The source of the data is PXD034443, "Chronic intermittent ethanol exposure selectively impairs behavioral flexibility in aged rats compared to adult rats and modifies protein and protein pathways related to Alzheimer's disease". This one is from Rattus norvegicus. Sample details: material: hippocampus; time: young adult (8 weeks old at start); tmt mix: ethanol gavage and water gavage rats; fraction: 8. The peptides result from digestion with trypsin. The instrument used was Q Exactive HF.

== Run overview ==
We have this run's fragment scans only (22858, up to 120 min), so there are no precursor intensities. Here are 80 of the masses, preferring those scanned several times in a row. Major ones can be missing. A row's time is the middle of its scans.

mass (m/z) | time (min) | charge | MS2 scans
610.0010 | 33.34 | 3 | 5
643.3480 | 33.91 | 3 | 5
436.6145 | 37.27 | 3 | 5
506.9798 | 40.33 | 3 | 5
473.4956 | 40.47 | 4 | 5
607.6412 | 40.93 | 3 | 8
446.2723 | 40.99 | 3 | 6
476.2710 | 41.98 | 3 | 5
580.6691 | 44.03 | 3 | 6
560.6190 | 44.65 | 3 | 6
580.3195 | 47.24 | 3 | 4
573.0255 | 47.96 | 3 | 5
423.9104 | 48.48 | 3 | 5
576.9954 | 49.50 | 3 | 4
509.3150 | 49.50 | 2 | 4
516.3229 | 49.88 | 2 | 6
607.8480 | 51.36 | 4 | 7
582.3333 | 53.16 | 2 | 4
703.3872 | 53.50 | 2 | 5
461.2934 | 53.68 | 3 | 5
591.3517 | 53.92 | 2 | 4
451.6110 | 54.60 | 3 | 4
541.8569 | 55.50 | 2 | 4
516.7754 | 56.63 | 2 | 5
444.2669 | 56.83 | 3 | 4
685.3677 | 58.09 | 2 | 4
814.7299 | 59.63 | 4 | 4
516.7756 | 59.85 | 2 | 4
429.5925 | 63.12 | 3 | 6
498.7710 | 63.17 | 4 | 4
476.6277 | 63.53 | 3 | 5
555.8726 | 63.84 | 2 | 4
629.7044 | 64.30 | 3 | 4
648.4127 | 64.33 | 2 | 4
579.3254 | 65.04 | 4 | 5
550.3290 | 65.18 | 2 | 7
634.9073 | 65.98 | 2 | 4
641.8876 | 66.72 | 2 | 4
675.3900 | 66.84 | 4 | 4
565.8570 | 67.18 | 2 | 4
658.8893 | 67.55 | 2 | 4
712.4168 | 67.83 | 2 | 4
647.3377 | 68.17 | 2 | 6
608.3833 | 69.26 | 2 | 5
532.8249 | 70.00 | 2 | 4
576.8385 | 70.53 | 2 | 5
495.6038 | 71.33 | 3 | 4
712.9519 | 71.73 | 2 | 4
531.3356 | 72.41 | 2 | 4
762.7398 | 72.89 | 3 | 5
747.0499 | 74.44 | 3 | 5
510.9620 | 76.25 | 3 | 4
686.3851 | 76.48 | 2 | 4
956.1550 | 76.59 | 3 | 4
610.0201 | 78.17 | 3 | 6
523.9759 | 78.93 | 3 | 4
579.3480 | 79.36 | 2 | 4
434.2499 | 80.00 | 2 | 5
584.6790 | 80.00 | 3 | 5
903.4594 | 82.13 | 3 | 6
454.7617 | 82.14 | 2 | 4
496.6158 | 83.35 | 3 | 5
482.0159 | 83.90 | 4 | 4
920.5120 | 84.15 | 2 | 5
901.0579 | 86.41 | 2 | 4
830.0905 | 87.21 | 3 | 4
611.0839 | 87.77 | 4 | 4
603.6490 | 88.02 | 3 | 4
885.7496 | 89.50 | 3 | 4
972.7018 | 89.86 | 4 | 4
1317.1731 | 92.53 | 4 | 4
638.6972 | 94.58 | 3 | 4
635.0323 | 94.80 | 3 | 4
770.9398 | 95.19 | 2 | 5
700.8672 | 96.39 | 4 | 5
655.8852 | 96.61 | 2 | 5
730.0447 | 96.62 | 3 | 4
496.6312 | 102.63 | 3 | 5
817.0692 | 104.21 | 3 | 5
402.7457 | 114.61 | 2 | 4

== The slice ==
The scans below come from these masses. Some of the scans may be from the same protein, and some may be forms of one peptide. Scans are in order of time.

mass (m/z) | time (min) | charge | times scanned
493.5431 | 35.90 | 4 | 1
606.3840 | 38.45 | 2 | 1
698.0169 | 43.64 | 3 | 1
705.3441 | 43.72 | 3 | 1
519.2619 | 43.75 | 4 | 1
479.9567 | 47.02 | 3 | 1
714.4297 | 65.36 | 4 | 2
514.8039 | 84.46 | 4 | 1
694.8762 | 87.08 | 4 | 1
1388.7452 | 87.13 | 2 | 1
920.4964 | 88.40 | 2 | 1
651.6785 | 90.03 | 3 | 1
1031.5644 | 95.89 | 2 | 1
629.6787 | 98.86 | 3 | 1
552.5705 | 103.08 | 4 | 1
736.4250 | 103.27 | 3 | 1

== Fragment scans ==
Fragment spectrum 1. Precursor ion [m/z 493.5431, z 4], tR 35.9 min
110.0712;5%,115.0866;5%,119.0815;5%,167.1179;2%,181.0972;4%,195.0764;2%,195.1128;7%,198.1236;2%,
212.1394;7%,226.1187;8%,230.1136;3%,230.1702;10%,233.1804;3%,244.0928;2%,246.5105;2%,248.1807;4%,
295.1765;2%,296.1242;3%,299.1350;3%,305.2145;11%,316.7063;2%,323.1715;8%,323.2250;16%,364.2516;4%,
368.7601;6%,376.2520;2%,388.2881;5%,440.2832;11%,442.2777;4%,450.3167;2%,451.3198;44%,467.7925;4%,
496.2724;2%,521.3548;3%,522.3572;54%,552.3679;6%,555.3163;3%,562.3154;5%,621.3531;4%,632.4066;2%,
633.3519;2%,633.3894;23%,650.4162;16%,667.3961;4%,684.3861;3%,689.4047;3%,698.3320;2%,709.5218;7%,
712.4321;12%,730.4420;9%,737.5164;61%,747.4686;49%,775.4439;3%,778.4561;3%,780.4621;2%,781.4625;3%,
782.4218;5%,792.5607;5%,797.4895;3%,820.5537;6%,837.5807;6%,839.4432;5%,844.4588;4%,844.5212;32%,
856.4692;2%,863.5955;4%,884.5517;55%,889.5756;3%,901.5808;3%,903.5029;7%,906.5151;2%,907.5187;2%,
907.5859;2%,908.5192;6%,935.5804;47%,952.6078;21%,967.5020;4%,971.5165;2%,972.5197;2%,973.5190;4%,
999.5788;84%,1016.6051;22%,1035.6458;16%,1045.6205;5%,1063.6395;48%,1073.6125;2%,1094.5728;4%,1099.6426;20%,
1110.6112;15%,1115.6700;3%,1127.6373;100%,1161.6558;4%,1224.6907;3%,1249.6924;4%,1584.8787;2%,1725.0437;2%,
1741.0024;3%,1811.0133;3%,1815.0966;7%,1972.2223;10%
Candidate: (+304.21)-K(+304.21)M(+15.99)DQPPQAK(+304.21)
How sure: almost certain
Next best: none found
Peak identities: 1127.6373 -> b4, 999.5788 -> b3, 737.5164 -> b1, 884.5517 -> b2, 522.3572 -> y2, 747.4686 -> y4, 1063.6395 -> b4-64, 935.5804 -> b3-64, 451.3198 -> y1, 844.5212 -> y5, 633.3894 -> y3-17, 1099.6426 -> a4, 650.4162 -> y3, 1110.6112 -> b4-17, 305.2145 -> whole tag, 730.4420 -> y4-17, 323.1715 -> internal QPP, 226.1187 -> internal QP, 195.1128 -> internal PP, 709.5218 -> a1, 820.5537 -> b2-64, 1224.6907 -> b5, 555.3163 -> b4-18^2, 198.1236 -> internal QP-28, 244.0928 -> internal DQ, 632.4066 -> y3-18, 167.1179 -> internal PP-28

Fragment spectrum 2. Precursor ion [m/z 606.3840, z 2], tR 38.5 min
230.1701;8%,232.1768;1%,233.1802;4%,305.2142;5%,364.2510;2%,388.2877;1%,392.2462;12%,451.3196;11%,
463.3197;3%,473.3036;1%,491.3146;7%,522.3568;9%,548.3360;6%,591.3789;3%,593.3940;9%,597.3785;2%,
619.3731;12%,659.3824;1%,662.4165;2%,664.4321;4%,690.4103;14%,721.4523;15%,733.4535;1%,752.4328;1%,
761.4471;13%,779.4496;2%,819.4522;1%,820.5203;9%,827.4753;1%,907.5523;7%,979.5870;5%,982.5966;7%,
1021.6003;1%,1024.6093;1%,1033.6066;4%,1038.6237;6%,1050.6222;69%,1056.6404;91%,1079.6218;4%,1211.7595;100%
Candidate: (+304.21)-SVGAAAK(+304.21)
How sure: almost certain
Next best: none found
Peak identities: 1211.7595 -> parent, 721.4523 -> y5, 690.4103 -> b5, 761.4471 -> b6, 392.2462 -> b1, 619.3731 -> b4, 451.3196 -> y1, 522.3568 -> y2, 593.3940 -> y3, 820.5203 -> y6, 491.3146 -> b2, 548.3360 -> b3, 305.2142 -> whole tag, 664.4321 -> y4, 591.3789 -> a4, 463.3197 -> a2, 364.2510 -> a1, 597.3785 -> parent-18^2, 662.4165 -> a5, 473.3036 -> b2-18, 733.4535 -> a6

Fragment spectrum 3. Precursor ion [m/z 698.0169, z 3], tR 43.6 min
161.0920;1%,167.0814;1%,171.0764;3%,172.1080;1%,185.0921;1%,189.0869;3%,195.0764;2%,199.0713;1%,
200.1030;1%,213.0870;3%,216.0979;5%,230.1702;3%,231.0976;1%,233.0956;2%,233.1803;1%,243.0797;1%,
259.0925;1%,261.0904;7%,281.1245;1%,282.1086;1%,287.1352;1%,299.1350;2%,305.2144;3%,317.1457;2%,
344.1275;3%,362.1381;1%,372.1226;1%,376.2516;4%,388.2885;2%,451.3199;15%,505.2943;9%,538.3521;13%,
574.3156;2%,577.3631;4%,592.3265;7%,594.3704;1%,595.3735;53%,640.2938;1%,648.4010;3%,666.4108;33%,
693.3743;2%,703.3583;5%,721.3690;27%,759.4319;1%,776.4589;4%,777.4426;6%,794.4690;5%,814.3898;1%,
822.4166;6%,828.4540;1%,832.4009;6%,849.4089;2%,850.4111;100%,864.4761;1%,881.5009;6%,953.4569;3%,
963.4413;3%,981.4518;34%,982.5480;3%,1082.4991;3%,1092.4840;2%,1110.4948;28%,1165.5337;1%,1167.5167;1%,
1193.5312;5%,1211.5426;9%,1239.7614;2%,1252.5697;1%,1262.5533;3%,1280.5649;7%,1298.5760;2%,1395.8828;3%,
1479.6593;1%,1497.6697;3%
Candidate: (+304.21)-AESEEMETSQAGSK(+304.21)
How sure: almost certain
Next best: none found
Peak identities: 850.4111 -> b5, 595.3735 -> y3, 981.4518 -> b6, 666.4108 -> y4, 1110.4948 -> b7, 721.3690 -> b4, 451.3199 -> y1, 538.3521 -> y2, 1211.5426 -> b8, 505.2943 -> b2, 592.3265 -> b3, 1280.5649 -> b9-18, 261.0904 -> internal EM, 777.4426 -> y5-17, 881.5009 -> y6, 822.4166 -> a5, 832.4009 -> b5-18, 794.4690 -> y5, 216.0979 -> internal SQ, 703.3583 -> b4-18, 1193.5312 -> b8-18, 577.3631 -> y3-18, 376.2516 -> b1, 776.4589 -> y5-18, 171.0764 -> internal TS-18, 1082.4991 -> a7, 1497.6697 -> b11, 213.0870 -> internal ET-18, 963.4413 -> b6-18, 953.4569 -> a6, 344.1275 -> internal MET-18, 305.2144 -> whole tag, 648.4010 -> y4-18, 982.5480 -> y7, 189.0869 -> internal TS, 574.3156 -> b3-18, 693.3743 -> a4, 299.1350 -> internal TSQ-18, 1092.4840 -> b7-18, 317.1457 -> internal TSQ, 1298.5760 -> b9, 233.0956 -> internal EM-28, 161.0920 -> internal TS-28, 200.1030 -> internal QA, 231.0976 -> internal ET, 287.1352 -> internal SQA, 362.1381 -> internal MET, 243.0797 -> internal EM-18, 259.0925 -> internal EE, 864.4761 -> y6-17, 172.1080 -> internal QA-28, 1479.6593 -> b11-18

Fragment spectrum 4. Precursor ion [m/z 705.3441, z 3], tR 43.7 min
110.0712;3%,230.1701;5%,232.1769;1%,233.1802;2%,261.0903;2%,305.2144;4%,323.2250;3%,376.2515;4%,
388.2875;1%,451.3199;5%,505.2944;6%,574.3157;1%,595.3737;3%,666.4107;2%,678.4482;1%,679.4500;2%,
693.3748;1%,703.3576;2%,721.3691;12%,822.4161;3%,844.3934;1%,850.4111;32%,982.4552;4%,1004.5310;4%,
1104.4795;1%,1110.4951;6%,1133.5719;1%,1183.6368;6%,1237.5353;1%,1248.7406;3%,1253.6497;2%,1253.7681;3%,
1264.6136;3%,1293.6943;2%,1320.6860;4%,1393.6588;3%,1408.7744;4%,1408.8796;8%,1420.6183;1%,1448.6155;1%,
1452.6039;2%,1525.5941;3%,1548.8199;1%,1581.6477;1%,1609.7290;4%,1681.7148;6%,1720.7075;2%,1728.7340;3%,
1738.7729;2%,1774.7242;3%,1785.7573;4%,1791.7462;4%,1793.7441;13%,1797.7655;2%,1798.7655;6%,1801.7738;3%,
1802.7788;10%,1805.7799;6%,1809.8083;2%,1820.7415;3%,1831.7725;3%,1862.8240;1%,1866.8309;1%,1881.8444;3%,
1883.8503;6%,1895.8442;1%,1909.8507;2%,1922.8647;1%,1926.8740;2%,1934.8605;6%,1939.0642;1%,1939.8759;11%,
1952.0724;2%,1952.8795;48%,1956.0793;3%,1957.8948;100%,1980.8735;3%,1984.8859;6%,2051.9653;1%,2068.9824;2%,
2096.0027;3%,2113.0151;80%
Candidate: no confident match

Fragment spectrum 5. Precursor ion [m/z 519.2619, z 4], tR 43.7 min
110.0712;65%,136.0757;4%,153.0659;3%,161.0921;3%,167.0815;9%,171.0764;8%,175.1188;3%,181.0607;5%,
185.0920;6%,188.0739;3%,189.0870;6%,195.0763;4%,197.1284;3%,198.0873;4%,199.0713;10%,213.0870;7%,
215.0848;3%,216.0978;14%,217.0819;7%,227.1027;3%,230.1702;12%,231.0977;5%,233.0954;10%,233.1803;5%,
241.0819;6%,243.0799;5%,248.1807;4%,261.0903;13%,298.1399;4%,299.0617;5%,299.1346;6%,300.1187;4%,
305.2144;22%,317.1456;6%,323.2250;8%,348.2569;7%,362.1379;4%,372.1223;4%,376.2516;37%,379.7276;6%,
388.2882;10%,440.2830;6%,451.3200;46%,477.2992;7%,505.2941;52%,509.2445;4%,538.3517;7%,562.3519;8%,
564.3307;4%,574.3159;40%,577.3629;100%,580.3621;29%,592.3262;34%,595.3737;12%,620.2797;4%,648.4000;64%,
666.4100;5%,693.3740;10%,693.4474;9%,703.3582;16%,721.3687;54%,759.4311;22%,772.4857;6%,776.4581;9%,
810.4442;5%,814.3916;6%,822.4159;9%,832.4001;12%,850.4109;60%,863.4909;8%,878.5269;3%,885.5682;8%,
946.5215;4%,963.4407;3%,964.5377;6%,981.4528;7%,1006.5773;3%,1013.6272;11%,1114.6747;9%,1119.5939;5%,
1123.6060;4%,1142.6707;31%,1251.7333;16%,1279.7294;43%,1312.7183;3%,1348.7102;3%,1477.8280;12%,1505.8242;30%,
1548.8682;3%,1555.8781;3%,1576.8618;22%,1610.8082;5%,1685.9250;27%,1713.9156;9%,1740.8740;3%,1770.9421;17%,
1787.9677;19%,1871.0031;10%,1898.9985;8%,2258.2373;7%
Candidate: none found

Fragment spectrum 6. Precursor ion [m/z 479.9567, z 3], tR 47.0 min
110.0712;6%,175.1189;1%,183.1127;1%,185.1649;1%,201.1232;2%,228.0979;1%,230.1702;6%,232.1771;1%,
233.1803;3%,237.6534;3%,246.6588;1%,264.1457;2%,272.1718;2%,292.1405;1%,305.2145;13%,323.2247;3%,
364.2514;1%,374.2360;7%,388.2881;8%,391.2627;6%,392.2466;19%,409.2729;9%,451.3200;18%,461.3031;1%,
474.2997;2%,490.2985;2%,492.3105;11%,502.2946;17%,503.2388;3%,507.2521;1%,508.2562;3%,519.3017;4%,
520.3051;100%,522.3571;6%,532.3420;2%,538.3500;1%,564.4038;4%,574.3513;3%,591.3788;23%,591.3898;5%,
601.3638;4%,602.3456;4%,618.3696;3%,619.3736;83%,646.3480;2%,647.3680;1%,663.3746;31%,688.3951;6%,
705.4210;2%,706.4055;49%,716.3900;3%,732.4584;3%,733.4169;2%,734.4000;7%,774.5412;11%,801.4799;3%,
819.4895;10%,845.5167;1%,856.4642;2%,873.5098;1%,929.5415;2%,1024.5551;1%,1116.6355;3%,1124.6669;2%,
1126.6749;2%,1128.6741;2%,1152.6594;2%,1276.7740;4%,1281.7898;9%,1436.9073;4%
Candidate: (+304.21)-SQVISN(-17.03)AK(+304.21)
How sure: about even
Next best: none found
Peak identities: 520.3051 -> b2, 619.3736 -> b3, 706.4055 -> y4, 591.3788 -> a3, 392.2466 -> b1, 451.3200 -> y1, 502.2946 -> b2-18, 305.2145 -> whole tag, 492.3105 -> a2, 819.4895 -> b5, 522.3571 -> y2, 688.3951 -> y4-18, 601.3638 -> b3-18, 602.3456 -> b3-17, 732.4584 -> b4, 801.4799 -> b5-18, 201.1232 -> internal IS, 364.2514 -> a1, 183.1127 -> internal IS-18

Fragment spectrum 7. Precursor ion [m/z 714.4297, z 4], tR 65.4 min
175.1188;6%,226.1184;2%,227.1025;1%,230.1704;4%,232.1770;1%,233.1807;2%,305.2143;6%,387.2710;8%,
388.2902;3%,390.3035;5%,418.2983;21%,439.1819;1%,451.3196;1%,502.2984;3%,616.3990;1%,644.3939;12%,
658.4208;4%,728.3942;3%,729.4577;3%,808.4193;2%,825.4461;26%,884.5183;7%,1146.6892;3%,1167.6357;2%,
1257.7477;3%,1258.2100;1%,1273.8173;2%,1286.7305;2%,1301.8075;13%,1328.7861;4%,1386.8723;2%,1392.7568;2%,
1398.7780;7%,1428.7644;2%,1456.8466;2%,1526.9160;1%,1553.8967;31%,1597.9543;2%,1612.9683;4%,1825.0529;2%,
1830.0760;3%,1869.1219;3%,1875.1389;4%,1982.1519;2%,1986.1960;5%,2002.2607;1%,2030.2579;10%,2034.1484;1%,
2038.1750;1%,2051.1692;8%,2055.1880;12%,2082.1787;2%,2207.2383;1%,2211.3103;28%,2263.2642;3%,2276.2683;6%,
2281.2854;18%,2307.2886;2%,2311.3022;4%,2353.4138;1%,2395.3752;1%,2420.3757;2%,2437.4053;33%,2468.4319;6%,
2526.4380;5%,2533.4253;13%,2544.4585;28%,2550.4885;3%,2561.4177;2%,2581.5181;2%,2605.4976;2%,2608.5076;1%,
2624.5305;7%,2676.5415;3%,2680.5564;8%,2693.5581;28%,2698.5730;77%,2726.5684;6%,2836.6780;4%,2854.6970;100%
Candidate: (+304.21)-LPEPQK(+304.21)PQAK(+304.21)PPEDIVR
How sure: almost certain
Next best: none found
Peak identities: 2854.6970 -> parent, 2437.4053 -> y16, 1553.8967 -> y11, 2211.3103 -> y14, 825.4461 -> y7, 418.2983 -> b1, 1301.8075 -> b6, 644.3939 -> b3, 2030.2579 -> b10, 387.2710 -> y3, 884.5183 -> internal PEPQK(+304.21), 2468.4319 -> b14, 175.1188 -> y1, 305.2143 -> whole tag, 1986.1960 -> y12, 390.3035 -> a1, 1328.7861 -> y9, 658.4208 -> internal PQK(+304.21), 502.2984 -> y4, 728.3942 -> y6, 1257.7477 -> y8, 729.4577 -> internal K(+304.21)PQA, 1456.8466 -> y10, 1597.9543 -> b9, 1273.8173 -> a6, 2420.3757 -> y16-17, 808.4193 -> y7-17, 2581.5181 -> b15, 439.1819 -> internal PPED, 2353.4138 -> b13, 616.3990 -> a3, 2002.2607 -> a10, 1526.9160 -> b8

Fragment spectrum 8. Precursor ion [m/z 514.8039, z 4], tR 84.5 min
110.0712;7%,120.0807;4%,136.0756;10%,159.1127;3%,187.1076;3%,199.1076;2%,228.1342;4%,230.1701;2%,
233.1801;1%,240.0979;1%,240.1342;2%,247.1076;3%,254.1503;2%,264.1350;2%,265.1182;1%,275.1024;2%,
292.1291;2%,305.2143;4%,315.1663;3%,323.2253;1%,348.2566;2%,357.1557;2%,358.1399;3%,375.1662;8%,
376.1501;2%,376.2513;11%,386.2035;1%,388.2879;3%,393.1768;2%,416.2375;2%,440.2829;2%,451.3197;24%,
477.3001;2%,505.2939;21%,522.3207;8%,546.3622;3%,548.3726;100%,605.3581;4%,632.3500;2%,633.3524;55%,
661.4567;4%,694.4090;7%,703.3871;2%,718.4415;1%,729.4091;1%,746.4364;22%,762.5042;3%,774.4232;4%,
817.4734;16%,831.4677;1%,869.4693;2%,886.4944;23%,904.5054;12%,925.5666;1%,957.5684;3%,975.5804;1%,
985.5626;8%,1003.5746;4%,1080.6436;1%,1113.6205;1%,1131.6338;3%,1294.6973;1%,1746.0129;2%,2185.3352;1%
Candidate: (+304.21)-AEQLASVQYTLPK(+304.21)
How sure: almost certain
Next best: none found
Peak identities: 548.3726 -> y2, 633.3524 -> b3, 451.3197 -> y1, 886.4944 -> b6-18, 746.4364 -> b4, 505.2939 -> b2, 817.4734 -> b5, 904.5054 -> b6, 376.2513 -> b1, 136.0756 -> imm. Y, 985.5626 -> b7-18, 375.1662 -> internal QYT-18, 305.2143 -> whole tag, 228.1342 -> internal VQ, 661.4567 -> y3, 1003.5746 -> b7, 605.3581 -> a3, 159.1127 -> internal SV-28, 187.1076 -> internal SV, 315.1663 -> internal SVQ, 247.1076 -> internal YT-18, 762.5042 -> y4, 1131.6338 -> b8, 292.1291 -> internal QY, 348.2566 -> a1, 393.1768 -> internal QYT, 264.1350 -> internal QY-28, 477.3001 -> a2, 729.4091 -> b4-17, 718.4415 -> a4, 1294.6973 -> b9, 265.1182 -> internal YT, 925.5666 -> y5, 386.2035 -> internal ASVQ, 975.5804 -> a7, 1113.6205 -> b8-18

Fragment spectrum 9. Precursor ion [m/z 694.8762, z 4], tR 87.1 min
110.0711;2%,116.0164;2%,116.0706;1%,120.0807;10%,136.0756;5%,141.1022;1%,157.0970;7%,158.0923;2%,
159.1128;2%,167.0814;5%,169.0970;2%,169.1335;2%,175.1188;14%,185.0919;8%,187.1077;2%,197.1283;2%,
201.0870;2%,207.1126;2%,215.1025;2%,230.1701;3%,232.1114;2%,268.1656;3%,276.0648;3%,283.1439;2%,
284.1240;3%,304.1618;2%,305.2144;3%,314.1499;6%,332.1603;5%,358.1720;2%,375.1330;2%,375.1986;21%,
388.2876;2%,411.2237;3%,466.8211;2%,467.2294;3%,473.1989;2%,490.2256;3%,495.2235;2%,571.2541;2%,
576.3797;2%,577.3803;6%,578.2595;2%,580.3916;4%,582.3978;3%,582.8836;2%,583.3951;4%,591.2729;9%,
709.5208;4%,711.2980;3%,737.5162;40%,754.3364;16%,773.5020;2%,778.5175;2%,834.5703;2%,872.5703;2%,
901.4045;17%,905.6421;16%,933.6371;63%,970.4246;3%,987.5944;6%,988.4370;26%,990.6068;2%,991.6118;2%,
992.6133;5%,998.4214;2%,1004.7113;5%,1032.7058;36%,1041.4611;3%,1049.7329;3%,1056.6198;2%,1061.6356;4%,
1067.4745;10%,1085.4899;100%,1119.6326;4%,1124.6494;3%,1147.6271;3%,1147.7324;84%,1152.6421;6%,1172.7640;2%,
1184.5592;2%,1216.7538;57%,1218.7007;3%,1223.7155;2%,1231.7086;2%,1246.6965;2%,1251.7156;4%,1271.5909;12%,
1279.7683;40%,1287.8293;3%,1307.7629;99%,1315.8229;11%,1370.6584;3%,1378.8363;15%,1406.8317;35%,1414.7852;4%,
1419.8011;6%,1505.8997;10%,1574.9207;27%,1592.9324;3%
Candidate: (+304.21)-K(+304.21)PVVDC(+57.02)VVSVPSFYTDAER
How sure: almost certain
Next best: none found
Peak identities: 1085.4899 -> y9, 1307.7629 -> b6, 1147.7324 -> b5, 933.6371 -> b3, 737.5162 -> b1, 1279.7683 -> a6, 1032.7058 -> b4, 1406.8317 -> b7, 1574.9207 -> b9-18, 988.4370 -> y8, 375.1986 -> y3, 901.4045 -> y7, 905.6421 -> a3, 754.3364 -> y6, 1378.8363 -> a7, 175.1188 -> y1, 1271.5909 -> y11, 120.0807 -> imm. F, 1505.8997 -> b8, 1067.4745 -> y9-18, 591.2729 -> y5, 185.0919 -> internal PS, 157.0970 -> internal PS-28, 314.1499 -> internal PSF-18, 167.0814 -> internal PS-18, 136.0756 -> imm. Y, 1004.7113 -> a4, 332.1603 -> internal PSF, 709.5208 -> a1, 490.2256 -> y4, 1592.9324 -> b9, 276.0648 -> internal DC(+57.02), 305.2144 -> whole tag, 411.2237 -> internal PVVD, 711.2980 -> internal PSFYTD, 1370.6584 -> y12, 970.4246 -> y8-18, 1184.5592 -> y10, 169.0970 -> internal VS-18, 158.0923 -> y1-17, 473.1989 -> y4-17, 159.1128 -> internal VS-28, 834.5703 -> b2, 187.1077 -> internal VS, 215.1025 -> internal VD, 375.1330 -> internal VDC(+57.02), 358.1720 -> y3-17, 571.2541 -> internal PVVDC(+57.02), 169.1335 -> internal PV-28, 201.0870 -> internal AE, 495.2235 -> internal PSFY, 197.1283 -> internal PV, 304.1618 -> y2

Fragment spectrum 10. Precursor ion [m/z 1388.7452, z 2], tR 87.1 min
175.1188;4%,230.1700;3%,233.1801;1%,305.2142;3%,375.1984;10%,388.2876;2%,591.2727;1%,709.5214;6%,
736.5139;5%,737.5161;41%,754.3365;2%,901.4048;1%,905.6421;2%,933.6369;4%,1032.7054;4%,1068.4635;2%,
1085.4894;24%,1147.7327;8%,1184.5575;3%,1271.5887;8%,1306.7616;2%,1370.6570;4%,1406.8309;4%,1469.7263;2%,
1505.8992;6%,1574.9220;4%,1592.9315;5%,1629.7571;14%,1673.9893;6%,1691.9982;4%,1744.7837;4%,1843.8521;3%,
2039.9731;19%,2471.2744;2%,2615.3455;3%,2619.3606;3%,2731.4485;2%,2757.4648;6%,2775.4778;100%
Same neutral mass as scan 9, at another charge and at about the same time. The peaks in common include that scan's y3, y5, y6, y7, y9, y10, y11 and y12.
Candidate: (+304.21)-K(+304.21)PVVDC(+57.02)VVSVPSFYTDAER
How sure: almost certain
Next best: none found
Peak identities: 737.5161 -> b1, 1085.4894 -> y9, 2039.9731 -> y18, 1629.7571 -> y14, 375.1984 -> y3, 1147.7327 -> b5, 1271.5887 -> y11, 709.5214 -> a1, 1673.9893 -> b10-18, 1505.8992 -> b8, 1592.9315 -> b9, 1744.7837 -> y15, 933.6369 -> b3, 175.1188 -> y1, 1691.9982 -> b10, 1370.6570 -> y12, 1032.7054 -> b4, 1574.9220 -> b9-18, 1406.8309 -> b7, 1184.5575 -> y10, 1843.8521 -> y16, 305.2142 -> whole tag, 1068.4635 -> y9-17, 754.3365 -> y6, 905.6421 -> a3, 1469.7263 -> y13, 591.2727 -> y5, 901.4048 -> y7

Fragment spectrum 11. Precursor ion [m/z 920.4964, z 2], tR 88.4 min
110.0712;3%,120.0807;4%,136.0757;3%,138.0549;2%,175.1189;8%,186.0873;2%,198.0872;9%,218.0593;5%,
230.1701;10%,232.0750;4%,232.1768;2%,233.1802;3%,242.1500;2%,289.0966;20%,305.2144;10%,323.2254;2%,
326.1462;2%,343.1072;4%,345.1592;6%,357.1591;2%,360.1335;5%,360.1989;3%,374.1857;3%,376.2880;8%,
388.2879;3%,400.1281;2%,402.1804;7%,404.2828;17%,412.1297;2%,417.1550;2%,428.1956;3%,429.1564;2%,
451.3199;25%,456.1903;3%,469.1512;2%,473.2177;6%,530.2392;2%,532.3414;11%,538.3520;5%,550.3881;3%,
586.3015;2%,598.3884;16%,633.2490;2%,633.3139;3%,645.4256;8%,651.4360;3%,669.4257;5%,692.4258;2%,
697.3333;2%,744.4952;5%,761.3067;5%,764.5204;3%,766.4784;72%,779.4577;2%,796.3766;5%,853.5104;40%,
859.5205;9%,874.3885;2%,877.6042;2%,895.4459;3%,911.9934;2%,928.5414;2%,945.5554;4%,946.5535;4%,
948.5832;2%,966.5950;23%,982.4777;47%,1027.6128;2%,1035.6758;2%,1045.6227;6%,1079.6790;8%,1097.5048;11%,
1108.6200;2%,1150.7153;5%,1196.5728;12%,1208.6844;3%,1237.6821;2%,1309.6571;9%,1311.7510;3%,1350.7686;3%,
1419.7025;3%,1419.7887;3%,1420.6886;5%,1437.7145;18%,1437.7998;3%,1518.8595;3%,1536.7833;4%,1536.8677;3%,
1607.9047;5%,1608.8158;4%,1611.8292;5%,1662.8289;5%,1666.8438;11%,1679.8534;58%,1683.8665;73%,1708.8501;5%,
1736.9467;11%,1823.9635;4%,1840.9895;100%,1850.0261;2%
Candidate: GC(+57.02)ALQC(+57.02)AILSPAFK(+304.21)
How sure: almost certain
Next best: none found
Peak identities: 766.4784 -> y4, 853.5104 -> y5, 451.3199 -> y1, 966.5950 -> y6, 289.0966 -> b3, 598.3884 -> y2, 305.2144 -> whole tag, 1079.6790 -> y7, 402.1804 -> b4, 345.1592 -> internal C(+57.02)AL, 473.2177 -> internal C(+57.02)ALQ, 669.4257 -> y3, 1150.7153 -> y8, 218.0593 -> b2, 761.3067 -> b7, 360.1335 -> internal QC(+57.02)A, 120.0807 -> imm. F, 374.1857 -> a4, 874.3885 -> b8, 530.2392 -> b5, 948.5832 -> y6-18

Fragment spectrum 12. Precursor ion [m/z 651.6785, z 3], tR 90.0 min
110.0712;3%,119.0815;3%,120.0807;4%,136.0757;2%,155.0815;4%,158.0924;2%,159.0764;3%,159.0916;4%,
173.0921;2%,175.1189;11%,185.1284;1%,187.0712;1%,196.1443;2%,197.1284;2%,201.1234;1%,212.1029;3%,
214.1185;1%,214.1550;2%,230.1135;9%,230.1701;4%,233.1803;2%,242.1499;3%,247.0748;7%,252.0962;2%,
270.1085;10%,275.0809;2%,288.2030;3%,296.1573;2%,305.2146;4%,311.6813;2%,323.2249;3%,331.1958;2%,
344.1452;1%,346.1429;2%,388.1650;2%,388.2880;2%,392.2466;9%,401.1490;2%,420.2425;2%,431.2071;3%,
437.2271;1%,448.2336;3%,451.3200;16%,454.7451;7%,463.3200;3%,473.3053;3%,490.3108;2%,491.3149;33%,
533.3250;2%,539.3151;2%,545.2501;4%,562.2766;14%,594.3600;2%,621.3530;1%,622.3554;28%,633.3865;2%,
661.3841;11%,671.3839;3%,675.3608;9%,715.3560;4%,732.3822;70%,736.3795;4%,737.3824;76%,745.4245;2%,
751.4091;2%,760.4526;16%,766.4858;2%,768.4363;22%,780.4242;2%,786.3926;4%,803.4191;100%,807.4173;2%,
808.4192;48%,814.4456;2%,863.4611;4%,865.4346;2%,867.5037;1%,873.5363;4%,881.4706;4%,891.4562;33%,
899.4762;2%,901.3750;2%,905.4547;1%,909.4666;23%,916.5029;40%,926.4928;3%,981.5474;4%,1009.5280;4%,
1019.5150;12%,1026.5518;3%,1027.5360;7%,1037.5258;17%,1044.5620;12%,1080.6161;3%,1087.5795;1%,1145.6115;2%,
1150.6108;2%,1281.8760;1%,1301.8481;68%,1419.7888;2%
Candidate: (+304.21)-SVMDATQIAGLNC(+57.02)LR
How sure: almost certain
Next best: none found
Peak identities: 803.4191 -> y7, 737.3824 -> b4, 732.3822 -> y6, 808.4192 -> b5, 916.5029 -> y8, 491.3149 -> b2, 891.4562 -> b6-18, 622.3554 -> b3, 909.4666 -> b6, 1037.5258 -> b7, 562.2766 -> y4, 1019.5150 -> b7-18, 1044.5620 -> y9, 175.1189 -> y1, 675.3608 -> y5, 392.2466 -> b1, 230.1135 -> internal TQ, 247.0748 -> internal MD, 1027.5360 -> y9-17, 786.3926 -> y7-17, 155.0815 -> internal AT-18, 545.2501 -> y4-17, 305.2146 -> whole tag, 715.3560 -> y6-17, 881.4706 -> a6, 1009.5280 -> a7, 212.1029 -> internal TQ-18, 431.2071 -> y3-17, 448.2336 -> y3, 242.1499 -> internal QI, 159.0764 -> internal DA-28, 288.2030 -> y2, 463.3200 -> a2, 473.3053 -> b2-18, 1150.6108 -> b8, 275.0809 -> internal NC(+57.02), 1145.6115 -> y10, 214.1550 -> internal QI-28, 594.3600 -> a3, 780.4242 -> a5, 158.0924 -> y1-17, 388.1650 -> internal LNC(+57.02), 346.1429 -> internal VMD, 173.0921 -> internal AT, 899.4762 -> y8-17, 187.0712 -> internal DA, 185.1284 -> internal IA

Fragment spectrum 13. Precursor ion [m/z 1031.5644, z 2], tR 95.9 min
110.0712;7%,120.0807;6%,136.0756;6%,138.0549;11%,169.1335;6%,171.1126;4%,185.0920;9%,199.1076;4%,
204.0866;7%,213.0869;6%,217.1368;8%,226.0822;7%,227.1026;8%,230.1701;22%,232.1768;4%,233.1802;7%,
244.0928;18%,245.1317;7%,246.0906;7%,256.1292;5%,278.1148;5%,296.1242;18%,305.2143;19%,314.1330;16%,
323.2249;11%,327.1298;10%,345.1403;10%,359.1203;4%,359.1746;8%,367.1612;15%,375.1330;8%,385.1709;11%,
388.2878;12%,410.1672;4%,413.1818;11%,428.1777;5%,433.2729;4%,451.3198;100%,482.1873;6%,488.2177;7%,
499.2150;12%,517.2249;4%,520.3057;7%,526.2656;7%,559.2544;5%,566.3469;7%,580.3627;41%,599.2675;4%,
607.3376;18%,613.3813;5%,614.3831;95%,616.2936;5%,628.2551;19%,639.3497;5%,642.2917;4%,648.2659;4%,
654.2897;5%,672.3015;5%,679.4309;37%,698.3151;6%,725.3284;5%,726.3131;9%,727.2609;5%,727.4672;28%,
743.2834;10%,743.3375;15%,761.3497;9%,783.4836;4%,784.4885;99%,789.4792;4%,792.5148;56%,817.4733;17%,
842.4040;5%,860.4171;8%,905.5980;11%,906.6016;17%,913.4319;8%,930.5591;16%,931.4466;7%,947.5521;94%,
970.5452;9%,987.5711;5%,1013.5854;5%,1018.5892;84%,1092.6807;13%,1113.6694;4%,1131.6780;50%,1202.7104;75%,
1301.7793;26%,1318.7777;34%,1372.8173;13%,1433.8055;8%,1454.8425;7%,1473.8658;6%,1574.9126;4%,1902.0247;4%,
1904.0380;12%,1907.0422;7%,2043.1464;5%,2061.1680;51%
Candidate: LMNETTAVALAYGIYK(+304.21)
How sure: almost certain
Next best: none found
Peak identities: 451.3198 -> y1, 784.4885 -> y4, 614.3831 -> y2, 947.5521 -> y5, 1018.5892 -> y6, 1202.7104 -> y8, 1131.6780 -> y7, 727.4672 -> y3, 1301.7793 -> y9, 305.2143 -> whole tag, 244.0928 -> internal NE, 743.3375 -> b7-18, 1372.8173 -> y10, 345.1403 -> internal NET, 327.1298 -> internal NET-18, 761.3497 -> b7, 217.1368 -> a2, 359.1746 -> b3, 375.1330 -> internal MNE, 860.4171 -> b8, 931.4466 -> b9, 245.1317 -> b2, 246.0906 -> internal MN, 488.2177 -> b4, 226.0822 -> internal NE-18, 1473.8658 -> y11, 136.0756 -> imm. Y, 672.3015 -> b6-18, 842.4040 -> b8-18, 1574.9126 -> y12, 171.1126 -> internal AV

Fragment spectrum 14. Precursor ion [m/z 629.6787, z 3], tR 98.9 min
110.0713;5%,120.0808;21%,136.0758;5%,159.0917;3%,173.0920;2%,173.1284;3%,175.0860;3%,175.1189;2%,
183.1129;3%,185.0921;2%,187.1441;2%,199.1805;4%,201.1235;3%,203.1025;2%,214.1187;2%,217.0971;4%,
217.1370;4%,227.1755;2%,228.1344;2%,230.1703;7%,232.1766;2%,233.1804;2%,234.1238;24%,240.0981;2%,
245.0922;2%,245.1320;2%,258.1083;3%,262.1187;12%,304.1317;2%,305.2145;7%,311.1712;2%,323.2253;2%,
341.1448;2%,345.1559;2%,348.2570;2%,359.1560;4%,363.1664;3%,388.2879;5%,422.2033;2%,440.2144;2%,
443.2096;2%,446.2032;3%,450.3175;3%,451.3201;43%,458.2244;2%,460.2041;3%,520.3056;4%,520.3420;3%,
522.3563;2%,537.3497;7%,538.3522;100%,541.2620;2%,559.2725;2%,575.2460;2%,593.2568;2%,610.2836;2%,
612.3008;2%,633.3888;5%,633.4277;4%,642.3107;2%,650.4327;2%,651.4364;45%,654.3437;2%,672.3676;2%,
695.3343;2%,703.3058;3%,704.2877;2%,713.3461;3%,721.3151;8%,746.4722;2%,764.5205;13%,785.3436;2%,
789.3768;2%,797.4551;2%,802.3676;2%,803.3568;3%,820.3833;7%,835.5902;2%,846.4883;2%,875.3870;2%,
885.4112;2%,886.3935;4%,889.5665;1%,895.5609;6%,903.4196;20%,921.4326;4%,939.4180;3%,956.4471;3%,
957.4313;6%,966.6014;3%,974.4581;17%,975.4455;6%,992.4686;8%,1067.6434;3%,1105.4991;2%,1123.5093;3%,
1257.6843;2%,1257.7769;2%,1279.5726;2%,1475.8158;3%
Candidate: NFTTEQVTAMLLSK(+304.21)
How sure: almost certain
Next best: none found
Peak identities: 538.3522 -> y2, 651.4364 -> y3, 451.3201 -> y1, 234.1238 -> a2, 120.0808 -> imm. F, 903.4196 -> b8-18, 974.4581 -> b9-18, 764.5205 -> y4, 262.1187 -> b2, 992.4686 -> b9, 721.3151 -> b6, 305.2145 -> whole tag, 820.3833 -> b7, 975.4455 -> b9-17, 895.5609 -> y5, 199.1805 -> internal LL-28, 921.4326 -> b8, 633.4277 -> y3-18, 359.1560 -> internal TEQ, 217.1370 -> internal ML-28, 363.1664 -> b3, 258.1083 -> internal EQ, 1123.5093 -> b10, 1067.6434 -> y7, 201.1235 -> internal VT, 520.3420 -> y2-18, 803.3568 -> b7-17, 183.1129 -> internal VT-18, 966.6014 -> y6, 460.2041 -> internal TTEQ, 173.1284 -> internal VT-28, 703.3058 -> b6-18, 446.2032 -> b4-18, 245.0922 -> b2-17, 345.1559 -> b3-18, 185.0921 -> internal TT-18, 304.1317 -> internal TAM, 575.2460 -> b5-18, 245.1320 -> internal ML, 593.2568 -> b5, 1105.4991 -> b10-18, 802.3676 -> b7-18, 240.0981 -> internal EQ-18, 458.2244 -> internal TEQV, 704.2877 -> b6-17, 227.1755 -> internal LL, 203.1025 -> internal TT, 173.0920 -> internal TA, 228.1344 -> internal QV, 341.1448 -> internal TEQ-18

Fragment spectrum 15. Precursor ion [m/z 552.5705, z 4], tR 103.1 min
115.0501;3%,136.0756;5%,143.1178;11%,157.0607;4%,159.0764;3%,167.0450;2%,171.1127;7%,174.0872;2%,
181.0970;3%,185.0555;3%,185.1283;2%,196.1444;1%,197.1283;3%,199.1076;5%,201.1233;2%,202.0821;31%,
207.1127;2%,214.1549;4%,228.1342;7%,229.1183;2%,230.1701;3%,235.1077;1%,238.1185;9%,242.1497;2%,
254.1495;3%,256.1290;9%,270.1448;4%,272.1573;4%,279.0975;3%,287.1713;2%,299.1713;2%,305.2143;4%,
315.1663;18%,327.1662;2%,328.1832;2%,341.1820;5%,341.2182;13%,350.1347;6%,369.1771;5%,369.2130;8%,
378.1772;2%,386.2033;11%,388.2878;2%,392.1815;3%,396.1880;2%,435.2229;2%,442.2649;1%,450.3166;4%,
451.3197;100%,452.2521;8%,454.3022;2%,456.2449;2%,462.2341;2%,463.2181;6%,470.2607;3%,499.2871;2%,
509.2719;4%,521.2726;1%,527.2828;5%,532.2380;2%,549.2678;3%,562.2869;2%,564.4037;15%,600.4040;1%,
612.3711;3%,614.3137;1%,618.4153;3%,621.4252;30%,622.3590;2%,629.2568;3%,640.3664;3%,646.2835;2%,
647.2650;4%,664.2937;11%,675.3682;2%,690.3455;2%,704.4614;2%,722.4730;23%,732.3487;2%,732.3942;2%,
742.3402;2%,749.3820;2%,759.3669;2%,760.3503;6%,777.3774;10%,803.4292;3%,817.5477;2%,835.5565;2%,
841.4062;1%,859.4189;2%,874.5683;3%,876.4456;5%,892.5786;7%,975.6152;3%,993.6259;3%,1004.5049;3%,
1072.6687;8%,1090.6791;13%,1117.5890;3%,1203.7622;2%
Candidate: SNLAYDIVQLPTGLTGIK(+304.21)
How sure: almost certain
Next best: none found
Peak identities: 451.3197 -> y1, 202.0821 -> b2, 621.4252 -> y3, 722.4730 -> y4, 315.1663 -> b3, 564.4037 -> y2, 1090.6791 -> y8, 341.2182 -> internal IVQ, 143.1178 -> internal GL-28, 664.2937 -> b6, 386.2033 -> b4, 777.3774 -> b7, 256.1290 -> internal PTG, 238.1185 -> internal PTG-18, 369.2130 -> internal LPTG, 1072.6687 -> y8-18, 171.1127 -> internal GL, 892.5786 -> y6, 228.1342 -> internal NL, 463.2181 -> internal LAYD, 760.3503 -> b7-17, 350.1347 -> internal AYD, 199.1076 -> internal PT, 527.2828 -> internal PTGLTG, 136.0756 -> imm. Y, 369.1771 -> b4-17, 876.4456 -> b8, 214.1549 -> internal QL-28, 305.2143 -> whole tag, 647.2650 -> b6-17, 181.0970 -> internal PT-18, 185.0555 -> b2-17, 993.6259 -> y7, 549.2678 -> b5, 279.0975 -> internal YD, 874.5683 -> y6-18, 392.1815 -> internal YDI, 1004.5049 -> b9, 470.2607 -> internal PTGLT, 159.0764 -> internal TG, 1117.5890 -> b10, 975.6152 -> y7-18, 174.0872 -> a2, 835.5565 -> y5, 646.2835 -> b6-18, 454.3022 -> internal IVQL, 749.3820 -> a7, 242.1497 -> internal QL, 207.1127 -> internal AY-28, 201.1233 -> internal DI-28, 229.1183 -> internal DI, 859.4189 -> b8-17, 817.5477 -> y5-18, 1203.7622 -> y9, 532.2380 -> b5-17, 759.3669 -> b7-18, 299.1713 -> internal NLA, 462.2341 -> internal NLAY, 287.1713 -> a3, 456.2449 -> internal DIVQ, 704.4614 -> y4-18, 185.1283 -> internal LA, 235.1077 -> internal AY, 521.2726 -> a5

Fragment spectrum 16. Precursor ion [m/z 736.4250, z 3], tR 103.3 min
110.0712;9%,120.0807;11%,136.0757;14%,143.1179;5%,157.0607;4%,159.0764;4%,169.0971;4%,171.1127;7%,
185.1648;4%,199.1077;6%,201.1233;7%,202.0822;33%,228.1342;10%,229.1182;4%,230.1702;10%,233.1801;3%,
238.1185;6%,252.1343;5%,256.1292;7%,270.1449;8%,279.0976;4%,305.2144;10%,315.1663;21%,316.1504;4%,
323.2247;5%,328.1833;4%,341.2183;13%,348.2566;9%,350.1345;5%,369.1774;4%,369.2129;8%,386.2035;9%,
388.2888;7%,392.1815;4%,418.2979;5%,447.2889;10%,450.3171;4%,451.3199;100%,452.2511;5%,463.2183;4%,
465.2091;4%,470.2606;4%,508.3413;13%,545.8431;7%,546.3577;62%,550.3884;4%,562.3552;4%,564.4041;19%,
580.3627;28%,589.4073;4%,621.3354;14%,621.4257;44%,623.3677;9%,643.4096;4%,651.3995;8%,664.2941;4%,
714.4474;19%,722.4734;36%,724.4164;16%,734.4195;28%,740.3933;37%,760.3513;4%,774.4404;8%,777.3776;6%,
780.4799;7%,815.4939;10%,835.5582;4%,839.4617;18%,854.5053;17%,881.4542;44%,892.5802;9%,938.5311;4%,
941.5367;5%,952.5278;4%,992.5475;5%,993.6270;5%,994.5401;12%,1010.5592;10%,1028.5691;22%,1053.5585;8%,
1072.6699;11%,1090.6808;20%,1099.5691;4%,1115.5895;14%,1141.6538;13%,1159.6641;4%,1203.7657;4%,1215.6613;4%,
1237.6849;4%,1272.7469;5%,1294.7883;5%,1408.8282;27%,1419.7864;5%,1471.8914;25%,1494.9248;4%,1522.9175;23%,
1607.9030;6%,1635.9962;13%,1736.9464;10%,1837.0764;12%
The same neutral mass as scan 15, at another charge and at about the same time. Recurring here: that scan's y2, y3, y4, y5, y6, y7, y8 and y9.
Candidate: SNLAYDIVQLPTGLTGIK(+304.21)
How sure: almost certain
Next best: none found
Peak identities: 451.3199 -> y1, 621.4257 -> y3, 722.4734 -> y4, 202.0822 -> b2, 315.1663 -> b3, 1090.6808 -> y8, 564.4041 -> y2, 136.0757 -> imm. Y, 341.2183 -> internal IVQ, 1072.6699 -> y8-18, 305.2144 -> whole tag, 386.2035 -> b4, 892.5802 -> y6, 369.2129 -> internal LPTG, 256.1292 -> internal PTG, 545.8431 -> y8^2, 777.3776 -> b7, 238.1185 -> internal PTG-18, 993.6270 -> y7, 350.1345 -> internal AYD, 1203.7657 -> y9, 463.2183 -> internal LAYD, 664.2941 -> b6, 369.1774 -> b4-17, 760.3513 -> b7-17, 392.1815 -> internal YDI, 470.2606 -> internal PTGLT, 835.5582 -> y5, 1099.5691 -> b10-18

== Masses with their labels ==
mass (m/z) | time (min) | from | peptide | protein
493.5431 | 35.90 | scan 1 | (+304.21)-K(+304.21)M(+15.99)DQPPQAK(+304.21) | Hspa4
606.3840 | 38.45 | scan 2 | (+304.21)-SVGAAAK(+304.21) | Hspa4
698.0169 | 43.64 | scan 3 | (+304.21)-AESEEMETSQAGSK(+304.21) | Hspa4
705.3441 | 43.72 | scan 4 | not assigned | -
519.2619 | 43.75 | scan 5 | not assigned | -
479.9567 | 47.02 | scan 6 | (+304.21)-SQVISN(-17.03)AK(+304.21) (only a guess) | Hspa4, if the peptide is right
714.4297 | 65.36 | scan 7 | (+304.21)-LPEPQK(+304.21)PQAK(+304.21)PPEDIVR | Tjp1
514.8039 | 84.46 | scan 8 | (+304.21)-AEQLASVQYTLPK(+304.21) | Tjp1
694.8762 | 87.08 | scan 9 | (+304.21)-K(+304.21)PVVDC(+57.02)VVSVPSFYTDAER | Hspa4
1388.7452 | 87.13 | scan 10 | (+304.21)-K(+304.21)PVVDC(+57.02)VVSVPSFYTDAER | Hspa4
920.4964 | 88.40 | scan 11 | GC(+57.02)ALQC(+57.02)AILSPAFK(+304.21) | Hspa4 (or a close relative)
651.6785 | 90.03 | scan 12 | (+304.21)-SVMDATQIAGLNC(+57.02)LR | Hspa4
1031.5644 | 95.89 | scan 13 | LMNETTAVALAYGIYK(+304.21) | Hspa4
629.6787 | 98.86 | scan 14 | NFTTEQVTAMLLSK(+304.21) | Hspa4
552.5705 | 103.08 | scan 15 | SNLAYDIVQLPTGLTGIK(+304.21) | Hspa4
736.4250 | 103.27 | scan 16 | SNLAYDIVQLPTGLTGIK(+304.21) | Hspa4

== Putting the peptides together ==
- Scans 1, 2, 3, 9, 10, 11, 12, 13, 14, 15 and 16: 9 peptides of Heat shock 70 kDa protein 4 (Hspa4, O88600). These scans cover residues 47-53, 85-102, 111-124, 135-153, 155-185, 375-388, 544-557 and 560-568 of its 840 residues. 1 of the peptides could also come from a close relative. Scan 6 may belong here too.
- Scans 7 and 8: 2 peptides of Tight junction protein ZO-1 (Tjp1, A0A0G2K2P5). These scans cover residues 580-592 and 1325-1341 of its 1765 residues.